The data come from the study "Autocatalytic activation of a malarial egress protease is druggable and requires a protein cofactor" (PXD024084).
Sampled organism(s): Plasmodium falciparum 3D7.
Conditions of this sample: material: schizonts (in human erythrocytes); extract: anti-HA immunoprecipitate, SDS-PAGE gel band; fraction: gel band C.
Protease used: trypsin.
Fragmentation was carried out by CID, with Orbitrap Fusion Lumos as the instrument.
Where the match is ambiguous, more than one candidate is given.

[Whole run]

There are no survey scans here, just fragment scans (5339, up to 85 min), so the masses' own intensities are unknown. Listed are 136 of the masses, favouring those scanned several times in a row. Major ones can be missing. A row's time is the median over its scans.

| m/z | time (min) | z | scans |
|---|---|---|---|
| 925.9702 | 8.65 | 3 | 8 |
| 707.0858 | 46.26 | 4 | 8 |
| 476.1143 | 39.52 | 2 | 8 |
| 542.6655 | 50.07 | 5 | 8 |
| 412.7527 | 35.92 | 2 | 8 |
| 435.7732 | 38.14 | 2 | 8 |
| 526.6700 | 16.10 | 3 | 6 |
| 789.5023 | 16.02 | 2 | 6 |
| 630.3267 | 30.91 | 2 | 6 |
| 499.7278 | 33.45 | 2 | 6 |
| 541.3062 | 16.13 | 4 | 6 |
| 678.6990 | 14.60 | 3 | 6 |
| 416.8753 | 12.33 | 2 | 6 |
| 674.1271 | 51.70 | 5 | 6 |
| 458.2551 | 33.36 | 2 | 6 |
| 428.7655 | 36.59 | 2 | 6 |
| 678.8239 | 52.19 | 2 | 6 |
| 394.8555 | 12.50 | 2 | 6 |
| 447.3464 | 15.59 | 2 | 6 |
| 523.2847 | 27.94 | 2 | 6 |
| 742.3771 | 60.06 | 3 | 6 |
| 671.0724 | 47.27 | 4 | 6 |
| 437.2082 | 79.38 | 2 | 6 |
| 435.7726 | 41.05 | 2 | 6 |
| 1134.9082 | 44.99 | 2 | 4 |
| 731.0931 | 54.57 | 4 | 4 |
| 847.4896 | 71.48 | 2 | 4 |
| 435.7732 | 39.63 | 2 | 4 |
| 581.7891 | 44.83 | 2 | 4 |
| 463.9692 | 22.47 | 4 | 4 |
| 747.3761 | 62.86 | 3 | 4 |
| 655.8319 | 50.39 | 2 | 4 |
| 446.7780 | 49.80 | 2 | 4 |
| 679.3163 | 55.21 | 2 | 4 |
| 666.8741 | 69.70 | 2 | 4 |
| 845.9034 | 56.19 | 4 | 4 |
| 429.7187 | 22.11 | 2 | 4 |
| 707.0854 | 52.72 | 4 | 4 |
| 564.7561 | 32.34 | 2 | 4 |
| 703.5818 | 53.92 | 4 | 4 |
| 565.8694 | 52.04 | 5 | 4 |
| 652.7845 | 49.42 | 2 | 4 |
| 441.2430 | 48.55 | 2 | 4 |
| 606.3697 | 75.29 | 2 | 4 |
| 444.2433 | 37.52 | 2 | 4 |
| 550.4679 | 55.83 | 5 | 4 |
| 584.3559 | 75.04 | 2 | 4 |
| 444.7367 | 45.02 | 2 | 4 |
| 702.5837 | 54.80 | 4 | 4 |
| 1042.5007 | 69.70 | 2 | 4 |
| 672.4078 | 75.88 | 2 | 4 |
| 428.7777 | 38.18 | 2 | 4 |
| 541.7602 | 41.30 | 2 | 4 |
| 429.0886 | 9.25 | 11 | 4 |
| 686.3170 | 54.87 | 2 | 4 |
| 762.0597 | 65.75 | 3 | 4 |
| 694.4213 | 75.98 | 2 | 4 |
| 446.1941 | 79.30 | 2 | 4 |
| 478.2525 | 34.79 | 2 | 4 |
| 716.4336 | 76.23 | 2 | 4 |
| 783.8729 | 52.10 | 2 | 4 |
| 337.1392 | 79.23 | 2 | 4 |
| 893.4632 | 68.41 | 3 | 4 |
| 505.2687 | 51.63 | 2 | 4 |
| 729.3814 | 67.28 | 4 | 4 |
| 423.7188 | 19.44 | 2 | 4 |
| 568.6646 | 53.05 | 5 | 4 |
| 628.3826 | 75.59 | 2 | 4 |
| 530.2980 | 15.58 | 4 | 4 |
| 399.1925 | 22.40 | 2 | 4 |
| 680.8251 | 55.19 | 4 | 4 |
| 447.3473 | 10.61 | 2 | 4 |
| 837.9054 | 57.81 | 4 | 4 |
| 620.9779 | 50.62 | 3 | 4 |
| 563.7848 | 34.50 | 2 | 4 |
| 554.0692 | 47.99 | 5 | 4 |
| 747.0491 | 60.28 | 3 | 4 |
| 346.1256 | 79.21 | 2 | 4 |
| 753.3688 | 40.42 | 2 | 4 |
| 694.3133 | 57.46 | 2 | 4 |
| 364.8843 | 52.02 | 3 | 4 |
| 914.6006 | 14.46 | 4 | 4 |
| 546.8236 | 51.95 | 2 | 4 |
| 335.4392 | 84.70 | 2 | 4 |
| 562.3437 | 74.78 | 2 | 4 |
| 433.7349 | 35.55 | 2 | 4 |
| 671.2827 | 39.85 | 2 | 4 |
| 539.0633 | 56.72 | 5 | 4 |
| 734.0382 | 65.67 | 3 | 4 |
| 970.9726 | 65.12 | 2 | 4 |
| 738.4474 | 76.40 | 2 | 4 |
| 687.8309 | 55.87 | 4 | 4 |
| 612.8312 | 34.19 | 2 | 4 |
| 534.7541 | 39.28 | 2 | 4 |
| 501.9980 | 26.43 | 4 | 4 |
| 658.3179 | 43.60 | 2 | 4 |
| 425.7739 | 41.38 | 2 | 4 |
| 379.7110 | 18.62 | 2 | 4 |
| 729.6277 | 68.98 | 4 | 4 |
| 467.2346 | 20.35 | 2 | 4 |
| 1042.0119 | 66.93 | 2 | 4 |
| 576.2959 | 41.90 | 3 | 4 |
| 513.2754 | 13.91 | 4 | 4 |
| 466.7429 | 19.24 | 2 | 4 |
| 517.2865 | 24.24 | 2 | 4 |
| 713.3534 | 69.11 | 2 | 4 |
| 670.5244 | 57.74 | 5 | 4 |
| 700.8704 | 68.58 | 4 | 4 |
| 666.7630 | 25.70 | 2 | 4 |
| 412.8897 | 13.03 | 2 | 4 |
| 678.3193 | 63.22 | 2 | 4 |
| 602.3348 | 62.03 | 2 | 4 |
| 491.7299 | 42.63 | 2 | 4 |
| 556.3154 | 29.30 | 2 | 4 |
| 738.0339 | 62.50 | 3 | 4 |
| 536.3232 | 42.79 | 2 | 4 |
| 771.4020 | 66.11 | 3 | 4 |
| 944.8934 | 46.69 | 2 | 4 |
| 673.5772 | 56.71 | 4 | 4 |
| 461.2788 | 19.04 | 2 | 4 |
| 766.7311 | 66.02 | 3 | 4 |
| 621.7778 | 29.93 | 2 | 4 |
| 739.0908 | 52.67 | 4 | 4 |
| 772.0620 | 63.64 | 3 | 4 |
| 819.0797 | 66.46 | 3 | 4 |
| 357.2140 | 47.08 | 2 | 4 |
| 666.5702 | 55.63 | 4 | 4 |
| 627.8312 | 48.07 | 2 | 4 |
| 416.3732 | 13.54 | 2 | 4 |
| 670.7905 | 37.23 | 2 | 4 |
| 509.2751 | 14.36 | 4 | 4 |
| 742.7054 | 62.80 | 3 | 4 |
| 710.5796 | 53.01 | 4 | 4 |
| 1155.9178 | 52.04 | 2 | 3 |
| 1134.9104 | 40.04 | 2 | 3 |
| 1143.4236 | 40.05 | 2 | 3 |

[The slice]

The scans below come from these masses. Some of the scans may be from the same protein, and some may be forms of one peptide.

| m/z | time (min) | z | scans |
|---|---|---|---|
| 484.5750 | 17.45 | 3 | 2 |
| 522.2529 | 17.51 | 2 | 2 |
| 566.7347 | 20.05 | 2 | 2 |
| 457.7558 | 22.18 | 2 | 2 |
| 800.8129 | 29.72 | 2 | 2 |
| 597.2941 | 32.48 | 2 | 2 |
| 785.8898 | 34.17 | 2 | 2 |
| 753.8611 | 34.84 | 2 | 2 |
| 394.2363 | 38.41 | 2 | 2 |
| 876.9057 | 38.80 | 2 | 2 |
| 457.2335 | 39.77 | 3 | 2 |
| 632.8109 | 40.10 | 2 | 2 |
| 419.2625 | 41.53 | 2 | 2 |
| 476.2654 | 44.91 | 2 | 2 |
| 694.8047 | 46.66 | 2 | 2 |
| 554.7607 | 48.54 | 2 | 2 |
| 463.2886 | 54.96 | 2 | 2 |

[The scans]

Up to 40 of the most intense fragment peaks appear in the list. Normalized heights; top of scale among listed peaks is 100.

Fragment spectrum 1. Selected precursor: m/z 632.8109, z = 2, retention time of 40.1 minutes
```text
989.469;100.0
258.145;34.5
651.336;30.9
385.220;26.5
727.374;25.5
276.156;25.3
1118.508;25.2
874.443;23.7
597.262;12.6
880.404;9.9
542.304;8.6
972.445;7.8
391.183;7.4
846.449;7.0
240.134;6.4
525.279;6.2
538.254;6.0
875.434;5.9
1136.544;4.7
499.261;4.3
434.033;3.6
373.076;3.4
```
Top hit: RIDNDLFDEK
ID confidence: 99%
Other contenders: none found
From: Eukaryotic translation initiation factor 3 subunit C (PF3D7_1206200, Q8I5Y3)
Peak annotations:
276.156  y2
391.183  y3
538.254  y4
651.336  y5
880.404  y7
385.220  b3
499.261  b4
727.374  b6
874.443  b7
989.469  b8
1118.508  b9
258.145  y2-H2O
597.262  b5-NH3
972.445  b8-NH3
846.449  a7

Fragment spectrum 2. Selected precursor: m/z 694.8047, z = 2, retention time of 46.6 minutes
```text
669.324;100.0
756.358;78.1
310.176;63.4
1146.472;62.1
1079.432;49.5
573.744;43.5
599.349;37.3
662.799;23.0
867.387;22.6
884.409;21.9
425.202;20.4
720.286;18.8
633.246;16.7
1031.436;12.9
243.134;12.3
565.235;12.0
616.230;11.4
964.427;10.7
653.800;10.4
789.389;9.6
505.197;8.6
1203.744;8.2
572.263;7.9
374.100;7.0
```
Top hit: LEDM(+15.99)QSPFDYK
ID confidence: 99%
Other contenders: none found
From: Ring-exported protein 1 (PF3D7_0935900, Q8I2G1)
Peak annotations:
310.176  y2
425.202  y3
572.263  y4
669.324  y5
756.358  y6
884.409  y7
1031.436  y8
1146.472  y9
573.744  y9++
243.134  b2
505.197  b4
633.246  b5
720.286  b6
1079.432  b9
867.387  y7-NH3
565.235  y9-NH3++
616.230  b5-NH3

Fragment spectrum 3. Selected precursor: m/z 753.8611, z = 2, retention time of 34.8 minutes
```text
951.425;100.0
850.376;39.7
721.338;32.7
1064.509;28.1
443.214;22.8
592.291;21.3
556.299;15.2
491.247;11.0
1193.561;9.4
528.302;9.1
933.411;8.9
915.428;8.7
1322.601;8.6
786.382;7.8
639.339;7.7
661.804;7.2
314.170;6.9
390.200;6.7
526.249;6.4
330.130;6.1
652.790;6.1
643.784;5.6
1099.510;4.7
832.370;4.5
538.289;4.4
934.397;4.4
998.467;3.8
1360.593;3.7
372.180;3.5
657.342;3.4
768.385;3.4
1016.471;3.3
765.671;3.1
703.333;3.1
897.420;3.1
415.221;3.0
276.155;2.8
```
Top hit: IAEEITEETTNEK
ID confidence: 99%
Other contenders: none found
From: Eukaryotic translation initiation factor 3 subunit C (PF3D7_1206200, Q8I5Y3)
Peak annotations:
276.155  y2
390.200  y3
491.247  y4
592.291  y5
721.338  y6
850.376  y7
951.425  y8
1064.509  y9
1193.561  y10
1322.601  y11
661.804  y11++
314.170  b3
443.214  b4
556.299  b5
657.342  b6
786.382  b7
915.428  b8
1016.471  b9
1360.593  b12
703.333  y6-H2O
832.370  y7-H2O
933.411  y8-H2O
934.397  y8-NH3
652.790  y11-H2O++
538.289  b5-H2O
639.339  b6-H2O
768.385  b7-H2O
897.420  b8-H2O
998.467  b9-H2O
1099.510  b10-H2O
415.221  a4
528.302  a5
330.130  internal AEE

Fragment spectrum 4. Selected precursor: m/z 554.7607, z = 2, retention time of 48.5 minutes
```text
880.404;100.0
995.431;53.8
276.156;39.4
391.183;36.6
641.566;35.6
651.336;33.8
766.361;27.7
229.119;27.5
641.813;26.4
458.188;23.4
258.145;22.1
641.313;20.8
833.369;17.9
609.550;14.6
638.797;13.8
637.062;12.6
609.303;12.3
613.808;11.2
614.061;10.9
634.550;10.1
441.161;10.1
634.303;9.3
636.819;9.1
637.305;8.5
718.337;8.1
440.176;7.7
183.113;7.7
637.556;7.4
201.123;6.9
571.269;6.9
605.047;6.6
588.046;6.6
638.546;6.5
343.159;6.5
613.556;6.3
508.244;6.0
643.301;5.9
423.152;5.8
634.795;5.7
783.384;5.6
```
Compared with scan 1, this peptide measures about 156.10 Da lighter. The peaks in common include scan 1's y2, y3, y5 and y7. Moved by the same mass: scan 1's b3 to 229.119 (b2 here), b4 to 343.159 (b3 here), b6 to 571.269 (b5 here), b7 to 718.337 (b6 here), b8 to 833.369 (b7 here).
Top hit: IDNDLFDEK
ID confidence: 99%
Other contenders: none found
From: Eukaryotic translation initiation factor 3 subunit C (PF3D7_1206200, Q8I5Y3)
Peak annotations:
276.156  y2
391.183  y3
651.336  y5
766.361  y6
880.404  y7
995.431  y8
229.119  b2
343.159  b3
458.188  b4
571.269  b5
718.337  b6
833.369  b7
258.145  y2-H2O
634.303  y5-NH3
440.176  b4-H2O
441.161  b4-NH3
201.123  a2

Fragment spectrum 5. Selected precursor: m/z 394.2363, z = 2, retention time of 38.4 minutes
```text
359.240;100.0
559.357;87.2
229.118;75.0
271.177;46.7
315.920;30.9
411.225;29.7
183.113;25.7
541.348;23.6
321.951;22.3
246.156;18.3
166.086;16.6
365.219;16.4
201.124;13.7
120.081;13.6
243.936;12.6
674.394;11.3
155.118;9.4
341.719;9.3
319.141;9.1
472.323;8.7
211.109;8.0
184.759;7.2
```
Top hit: LDSILAR
ID confidence: 98%
Other contenders: none found
From: PRE-binding protein (PF3D7_1011800, Q8IJS7)
Peak annotations:
246.156  y2
359.240  y3
472.323  y4
559.357  y5
229.118  b2
541.348  y5-H2O
271.177  y5-H2O++
211.109  b2-H2O
411.225  b4-H2O
201.124  a2

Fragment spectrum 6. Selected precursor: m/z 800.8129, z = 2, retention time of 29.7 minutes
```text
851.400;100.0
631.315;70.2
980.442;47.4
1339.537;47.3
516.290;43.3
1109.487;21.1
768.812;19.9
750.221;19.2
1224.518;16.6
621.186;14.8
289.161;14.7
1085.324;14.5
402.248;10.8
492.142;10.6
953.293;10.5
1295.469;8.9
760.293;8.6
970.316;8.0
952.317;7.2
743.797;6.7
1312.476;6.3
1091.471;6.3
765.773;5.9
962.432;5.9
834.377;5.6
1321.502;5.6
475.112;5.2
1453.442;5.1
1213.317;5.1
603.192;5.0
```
Top hit: NM(+15.99)DDEEGYDNINR
ID confidence: 99%
Other contenders: none found
From: RNA-binding protein, putative (PF3D7_1110400, Q8IIQ7)
Peak annotations:
289.161  y2
402.248  y3
516.290  y4
631.315  y5
851.400  y7
980.442  y8
1109.487  y9
1224.518  y10
1339.537  y11
743.797  y12++
492.142  b4
621.186  b5
750.221  b6
970.316  b8
1085.324  b9
1312.476  b11
834.377  y7-NH3
962.432  y8-H2O
1091.471  y9-H2O
475.112  b4-NH3
952.317  b8-H2O
953.293  b8-NH3
768.812  precursor-CH4SO++

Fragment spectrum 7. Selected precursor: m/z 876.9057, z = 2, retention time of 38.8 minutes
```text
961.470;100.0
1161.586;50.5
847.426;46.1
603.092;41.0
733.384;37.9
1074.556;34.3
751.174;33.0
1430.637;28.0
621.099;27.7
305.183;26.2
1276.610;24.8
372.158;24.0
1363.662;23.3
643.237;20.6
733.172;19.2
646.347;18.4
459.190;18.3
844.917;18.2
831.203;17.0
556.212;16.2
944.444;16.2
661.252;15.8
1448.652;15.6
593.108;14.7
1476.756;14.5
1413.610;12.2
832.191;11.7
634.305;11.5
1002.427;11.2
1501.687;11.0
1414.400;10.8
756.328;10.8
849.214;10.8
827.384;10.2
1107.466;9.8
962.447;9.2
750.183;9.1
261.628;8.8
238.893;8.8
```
Top hit: EM(+15.99)LSDSLNNSNNIASK
ID confidence: 99%
Other contenders: none found
From: Eukaryotic translation initiation factor 3 subunit C (PF3D7_1206200, Q8I5Y3)
Peak annotations:
305.183  y3
646.347  y6
733.384  y7
847.426  y8
961.470  y9
1074.556  y10
1161.586  y11
1276.610  y12
1363.662  y13
1107.466  b10
1448.652  b13
944.444  y9-NH3
372.158  b3-H2O
459.190  b4-H2O
661.252  b6-H2O
1002.427  b9-H2O
1430.637  b13-H2O

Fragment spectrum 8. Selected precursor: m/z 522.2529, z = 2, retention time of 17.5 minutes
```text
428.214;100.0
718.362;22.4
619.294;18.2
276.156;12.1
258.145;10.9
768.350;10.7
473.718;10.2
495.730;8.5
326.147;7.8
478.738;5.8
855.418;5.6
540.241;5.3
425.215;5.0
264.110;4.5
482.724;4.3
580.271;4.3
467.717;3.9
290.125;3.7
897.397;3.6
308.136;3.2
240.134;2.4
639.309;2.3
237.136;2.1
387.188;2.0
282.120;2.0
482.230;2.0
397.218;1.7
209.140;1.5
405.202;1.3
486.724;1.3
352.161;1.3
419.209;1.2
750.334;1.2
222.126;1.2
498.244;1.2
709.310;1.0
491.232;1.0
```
Top hit: STHVDVEEK
ID confidence: 99%
Other contenders: none found
From: Karyopherin beta (PF3D7_0524000, Q8I3M5)
Peak annotations:
276.156  y2
405.202  y3
619.294  y5
718.362  y6
855.418  y7
428.214  y7++
478.738  y8++
326.147  b3
425.215  b4
540.241  b5
639.309  b6
768.350  b7
897.397  b8
258.145  y2-H2O
387.188  y3-H2O
419.209  y7-H2O++
308.136  b3-H2O
750.334  b7-H2O
397.218  a4
209.140  internal HV-CO
237.136  internal HV
352.161  internal HVD

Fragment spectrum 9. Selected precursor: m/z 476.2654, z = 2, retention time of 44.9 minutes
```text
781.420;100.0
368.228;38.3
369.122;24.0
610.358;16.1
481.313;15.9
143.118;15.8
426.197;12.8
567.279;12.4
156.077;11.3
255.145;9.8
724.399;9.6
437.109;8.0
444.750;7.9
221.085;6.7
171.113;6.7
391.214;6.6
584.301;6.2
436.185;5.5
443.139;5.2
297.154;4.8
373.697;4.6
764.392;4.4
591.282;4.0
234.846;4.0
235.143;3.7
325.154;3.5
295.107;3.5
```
Top hit: GIGNEIIVH
ID confidence: 99%
Other contenders: none found
From: Rhoptry neck protein 5 (PF3D7_0817700, C0H4V4)
Peak annotations:
156.077  y1
255.145  y2
368.228  y3
481.313  y4
610.358  y5
724.399  y6
781.420  y7
391.214  y7++
171.113  b2
584.301  b6
764.392  y7-NH3
325.154  b4-NH3
567.279  b6-NH3
143.118  a2

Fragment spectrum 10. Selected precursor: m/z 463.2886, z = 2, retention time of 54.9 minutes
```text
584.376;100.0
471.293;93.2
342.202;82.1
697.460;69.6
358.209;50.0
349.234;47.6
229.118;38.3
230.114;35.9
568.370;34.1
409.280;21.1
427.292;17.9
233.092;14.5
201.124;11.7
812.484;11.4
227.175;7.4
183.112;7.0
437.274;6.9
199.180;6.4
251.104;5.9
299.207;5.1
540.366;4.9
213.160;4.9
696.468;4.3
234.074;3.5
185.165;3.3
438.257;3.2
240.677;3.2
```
Top hit: IDILIKPN
ID confidence: 99%
Other contenders: none found
From: RNA-binding protein, putative (PF3D7_1110400, Q8IIQ7)
Peak annotations:
230.114  y2
358.209  y3
471.293  y4
584.376  y5
697.460  y6
349.234  y6++
812.484  y7
229.118  b2
342.202  b3
568.370  b5
696.468  b6
437.274  b4-H2O
201.124  a2
199.180  internal IL-CO
227.175  internal IL

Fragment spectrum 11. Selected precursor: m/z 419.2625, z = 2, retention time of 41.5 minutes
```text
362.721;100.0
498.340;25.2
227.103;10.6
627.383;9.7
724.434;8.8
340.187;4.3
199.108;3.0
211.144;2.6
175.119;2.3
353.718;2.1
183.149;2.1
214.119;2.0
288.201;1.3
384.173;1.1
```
Top hit: IPEPIIR
ID confidence: 95%
Other contenders: none found
From: Antigen 332, DBL-like protein (PF3D7_1149000, Q8IHN4)
Peak annotations:
175.119  y1
288.201  y2
498.340  y4
627.383  y5
724.434  y6
362.721  y6++
211.144  b2
340.187  b3
353.718  y6-H2O++
183.149  a2
199.108  internal PE-CO
227.103  internal PE

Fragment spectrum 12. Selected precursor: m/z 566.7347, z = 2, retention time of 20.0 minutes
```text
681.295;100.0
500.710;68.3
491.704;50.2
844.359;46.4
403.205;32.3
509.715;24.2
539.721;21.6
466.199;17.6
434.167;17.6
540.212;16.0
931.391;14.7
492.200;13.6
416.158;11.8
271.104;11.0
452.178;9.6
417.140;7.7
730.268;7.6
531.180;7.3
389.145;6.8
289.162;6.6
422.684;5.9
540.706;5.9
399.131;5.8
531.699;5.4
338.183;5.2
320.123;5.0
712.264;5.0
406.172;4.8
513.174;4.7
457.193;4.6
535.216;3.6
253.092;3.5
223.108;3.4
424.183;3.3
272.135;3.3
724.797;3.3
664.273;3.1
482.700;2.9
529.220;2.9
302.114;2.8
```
Top hit: GGSSYDYNNR
ID confidence: 99%
Other contenders: none found
From: RNA-binding protein, putative (PF3D7_1110400, Q8IIQ7)
Peak annotations:
289.162  y2
403.205  y3
681.295  y5
844.359  y6
422.684  y6++
931.391  y7
466.199  y7++
509.715  y8++
452.178  b5
730.268  b7
272.135  y2-NH3
664.273  y5-NH3
457.193  y7-H2O++
500.710  y8-H2O++
529.220  y9-H2O++
271.104  b4-H2O
434.167  b5-H2O
712.264  b7-H2O
424.183  a5

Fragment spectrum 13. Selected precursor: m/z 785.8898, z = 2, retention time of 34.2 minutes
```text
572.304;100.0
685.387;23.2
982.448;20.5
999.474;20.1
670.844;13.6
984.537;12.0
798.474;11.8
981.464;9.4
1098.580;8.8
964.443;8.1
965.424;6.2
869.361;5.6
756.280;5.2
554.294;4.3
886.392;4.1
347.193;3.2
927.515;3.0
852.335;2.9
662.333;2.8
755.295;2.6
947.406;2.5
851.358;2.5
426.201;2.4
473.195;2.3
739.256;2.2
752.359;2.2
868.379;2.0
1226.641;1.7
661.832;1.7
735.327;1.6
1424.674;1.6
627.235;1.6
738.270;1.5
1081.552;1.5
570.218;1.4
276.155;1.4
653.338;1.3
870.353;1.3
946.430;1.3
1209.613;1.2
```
Top hit: TENQNGELLPQAEK
ID confidence: 99%
Other contenders: none found
From: Ring-exported protein 1 (PF3D7_0935900, Q8I2G1)
Peak annotations:
276.155  y2
347.193  y3
572.304  y5
685.387  y6
798.474  y7
927.515  y8
984.537  y9
1098.580  y10
1226.641  y11
670.844  y12++
473.195  b4
886.392  b8
999.474  b9
1424.674  b13
554.294  y5-H2O
1081.552  y10-NH3
1209.613  y11-NH3
662.333  y12-NH3++
570.218  b5-NH3
627.235  b6-NH3
755.295  b7-H2O
756.280  b7-NH3
868.379  b8-H2O
869.361  b8-NH3
981.464  b9-H2O
982.448  b9-NH3
426.201  internal PQAE

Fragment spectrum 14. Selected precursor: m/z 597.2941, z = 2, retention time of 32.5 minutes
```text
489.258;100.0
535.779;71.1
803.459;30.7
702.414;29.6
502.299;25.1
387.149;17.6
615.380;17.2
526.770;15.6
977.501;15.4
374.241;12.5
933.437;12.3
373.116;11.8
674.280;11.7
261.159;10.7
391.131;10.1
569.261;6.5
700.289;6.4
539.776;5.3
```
Top hit: DTC(+71.04)TSIQINK
ID confidence: 90%
Other contenders: none found
From: PRE-binding protein (PF3D7_1011800, Q8IJS7)
Peak annotations:
261.159  y2
374.241  y3
502.299  y4
615.380  y5
702.414  y6
803.459  y7
977.501  y8
489.258  y8++
539.776  y9++
391.131  b3
933.437  b8
373.116  b3-H2O
674.280  b6-H2O

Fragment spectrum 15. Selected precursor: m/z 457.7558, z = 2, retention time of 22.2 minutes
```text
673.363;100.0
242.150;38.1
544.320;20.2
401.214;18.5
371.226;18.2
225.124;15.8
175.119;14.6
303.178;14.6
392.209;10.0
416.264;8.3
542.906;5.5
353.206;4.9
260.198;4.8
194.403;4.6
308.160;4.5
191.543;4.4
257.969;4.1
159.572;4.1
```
Top hit: LQEQLQR
ID confidence: 99%
Other contenders: none found
From: Ring-exported protein 1 (PF3D7_0935900, Q8I2G1)
Peak annotations:
175.119  y1
303.178  y2
416.264  y3
544.320  y4
673.363  y5
401.214  y6++
242.150  b2
392.209  y6-H2O++
225.124  b2-NH3

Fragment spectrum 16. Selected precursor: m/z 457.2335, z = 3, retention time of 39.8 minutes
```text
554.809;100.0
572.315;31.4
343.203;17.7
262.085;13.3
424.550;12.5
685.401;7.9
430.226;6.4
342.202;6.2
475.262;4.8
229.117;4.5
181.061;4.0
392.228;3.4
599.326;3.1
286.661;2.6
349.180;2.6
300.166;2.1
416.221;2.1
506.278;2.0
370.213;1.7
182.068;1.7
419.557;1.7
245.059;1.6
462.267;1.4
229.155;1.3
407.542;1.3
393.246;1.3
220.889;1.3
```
Top hit: NM(+15.99)PDLAIHISSR
ID confidence: 99%
Other contenders: none found
From: Eukaryotic translation initiation factor 3 subunit C (PF3D7_1206200, Q8I5Y3)
Peak annotations:
349.180  y3
462.267  y4
599.326  y5
300.166  y5++
392.228  y7++
506.278  y9++
554.809  y10++
262.085  b2
245.059  b2-NH3
229.117  internal DL

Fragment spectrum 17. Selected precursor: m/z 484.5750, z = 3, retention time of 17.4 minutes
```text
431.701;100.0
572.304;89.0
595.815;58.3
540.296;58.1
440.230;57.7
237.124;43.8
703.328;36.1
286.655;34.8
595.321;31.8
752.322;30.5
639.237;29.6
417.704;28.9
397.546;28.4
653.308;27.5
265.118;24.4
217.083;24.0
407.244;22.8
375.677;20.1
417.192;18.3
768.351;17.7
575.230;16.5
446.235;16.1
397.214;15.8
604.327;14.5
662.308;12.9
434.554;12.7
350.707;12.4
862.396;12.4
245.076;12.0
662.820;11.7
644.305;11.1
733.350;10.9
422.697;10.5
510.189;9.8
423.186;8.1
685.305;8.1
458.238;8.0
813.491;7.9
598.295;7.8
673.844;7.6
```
Top hit: DEQHELKPQAEK
ID confidence: 99%
Other contenders: none found
From: Ring-exported protein 1 (PF3D7_0935900, Q8I2G1)
Peak annotations:
572.304  y5
286.655  y5++
350.707  y6++
813.491  y7
407.244  y7++
540.296  y9++
604.327  y10++
446.235  y11+++
245.076  b2
510.189  b4
639.237  b5
752.322  b6
653.308  b11++
595.321  y10-H2O++
595.815  y10-NH3++
862.396  b7-H2O
431.701  b7-H2O++
644.305  b11-H2O++
217.083  a2

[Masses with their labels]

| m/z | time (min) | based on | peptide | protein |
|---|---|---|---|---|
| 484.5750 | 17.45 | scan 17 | DEQHELKPQAEK | Ring-exported protein 1 (Q8I2G1) |
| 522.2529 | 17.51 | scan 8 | STHVDVEEK | Karyopherin beta (Q8I3M5) |
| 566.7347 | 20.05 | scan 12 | GGSSYDYNNR | RNA-binding protein, putative (Q8IIQ7) |
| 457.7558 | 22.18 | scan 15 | LQEQLQR | Ring-exported protein 1 (Q8I2G1) |
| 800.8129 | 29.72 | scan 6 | NM(+15.99)DDEEGYDNINR | RNA-binding protein, putative (Q8IIQ7) |
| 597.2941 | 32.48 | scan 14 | DTC(+71.04)TSIQINK | PRE-binding protein (Q8IJS7) |
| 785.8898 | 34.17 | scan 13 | TENQNGELLPQAEK | Ring-exported protein 1 (Q8I2G1) |
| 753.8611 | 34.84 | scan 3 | IAEEITEETTNEK | Eukaryotic translation initiation factor 3 subunit C (Q8I5Y3) |
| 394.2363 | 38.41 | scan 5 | LDSILAR | PRE-binding protein (Q8IJS7) |
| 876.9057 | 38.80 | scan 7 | EM(+15.99)LSDSLNNSNNIASK | Eukaryotic translation initiation factor 3 subunit C (Q8I5Y3) |
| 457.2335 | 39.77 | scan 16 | NM(+15.99)PDLAIHISSR | Eukaryotic translation initiation factor 3 subunit C (Q8I5Y3) |
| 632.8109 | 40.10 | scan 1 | RIDNDLFDEK | Eukaryotic translation initiation factor 3 subunit C (Q8I5Y3) |
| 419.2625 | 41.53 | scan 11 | IPEPIIR | Antigen 332, DBL-like protein (Q8IHN4) |
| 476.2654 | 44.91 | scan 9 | GIGNEIIVH | Rhoptry neck protein 5 (C0H4V4) |
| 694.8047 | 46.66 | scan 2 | LEDM(+15.99)QSPFDYK | Ring-exported protein 1 (Q8I2G1) |
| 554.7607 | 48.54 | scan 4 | IDNDLFDEK | Eukaryotic translation initiation factor 3 subunit C (Q8I5Y3) |
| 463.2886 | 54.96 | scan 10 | IDILIKPN | RNA-binding protein, putative (Q8IIQ7) |

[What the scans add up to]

- Scans 1, 3, 4, 7 and 16: 5 peptides of Eukaryotic translation initiation factor 3 subunit C (PF3D7_1206200, Q8I5Y3). These scans cover residues 446-458, 519-530, 555-570 and 580-589 of its 984 residues.
- Scans 2, 13, 15 and 17: 4 peptides of Ring-exported protein 1 (PF3D7_0935900, Q8I2G1). These scans cover residues 21-31, 225-231, 365-376 and 445-458 of its 713 residues.
- Scans 5 and 14: 2 peptides of PRE-binding protein (PF3D7_1011800, Q8IJS7). These scans cover residues 602-608 and 823-832 of its 1139 residues.
- Scans 6, 10 and 12: 3 peptides of RNA-binding protein, putative (PF3D7_1110400, Q8IIQ7). These scans cover residues 841-853, 1051-1058 and 1281-1290 of its 1483 residues.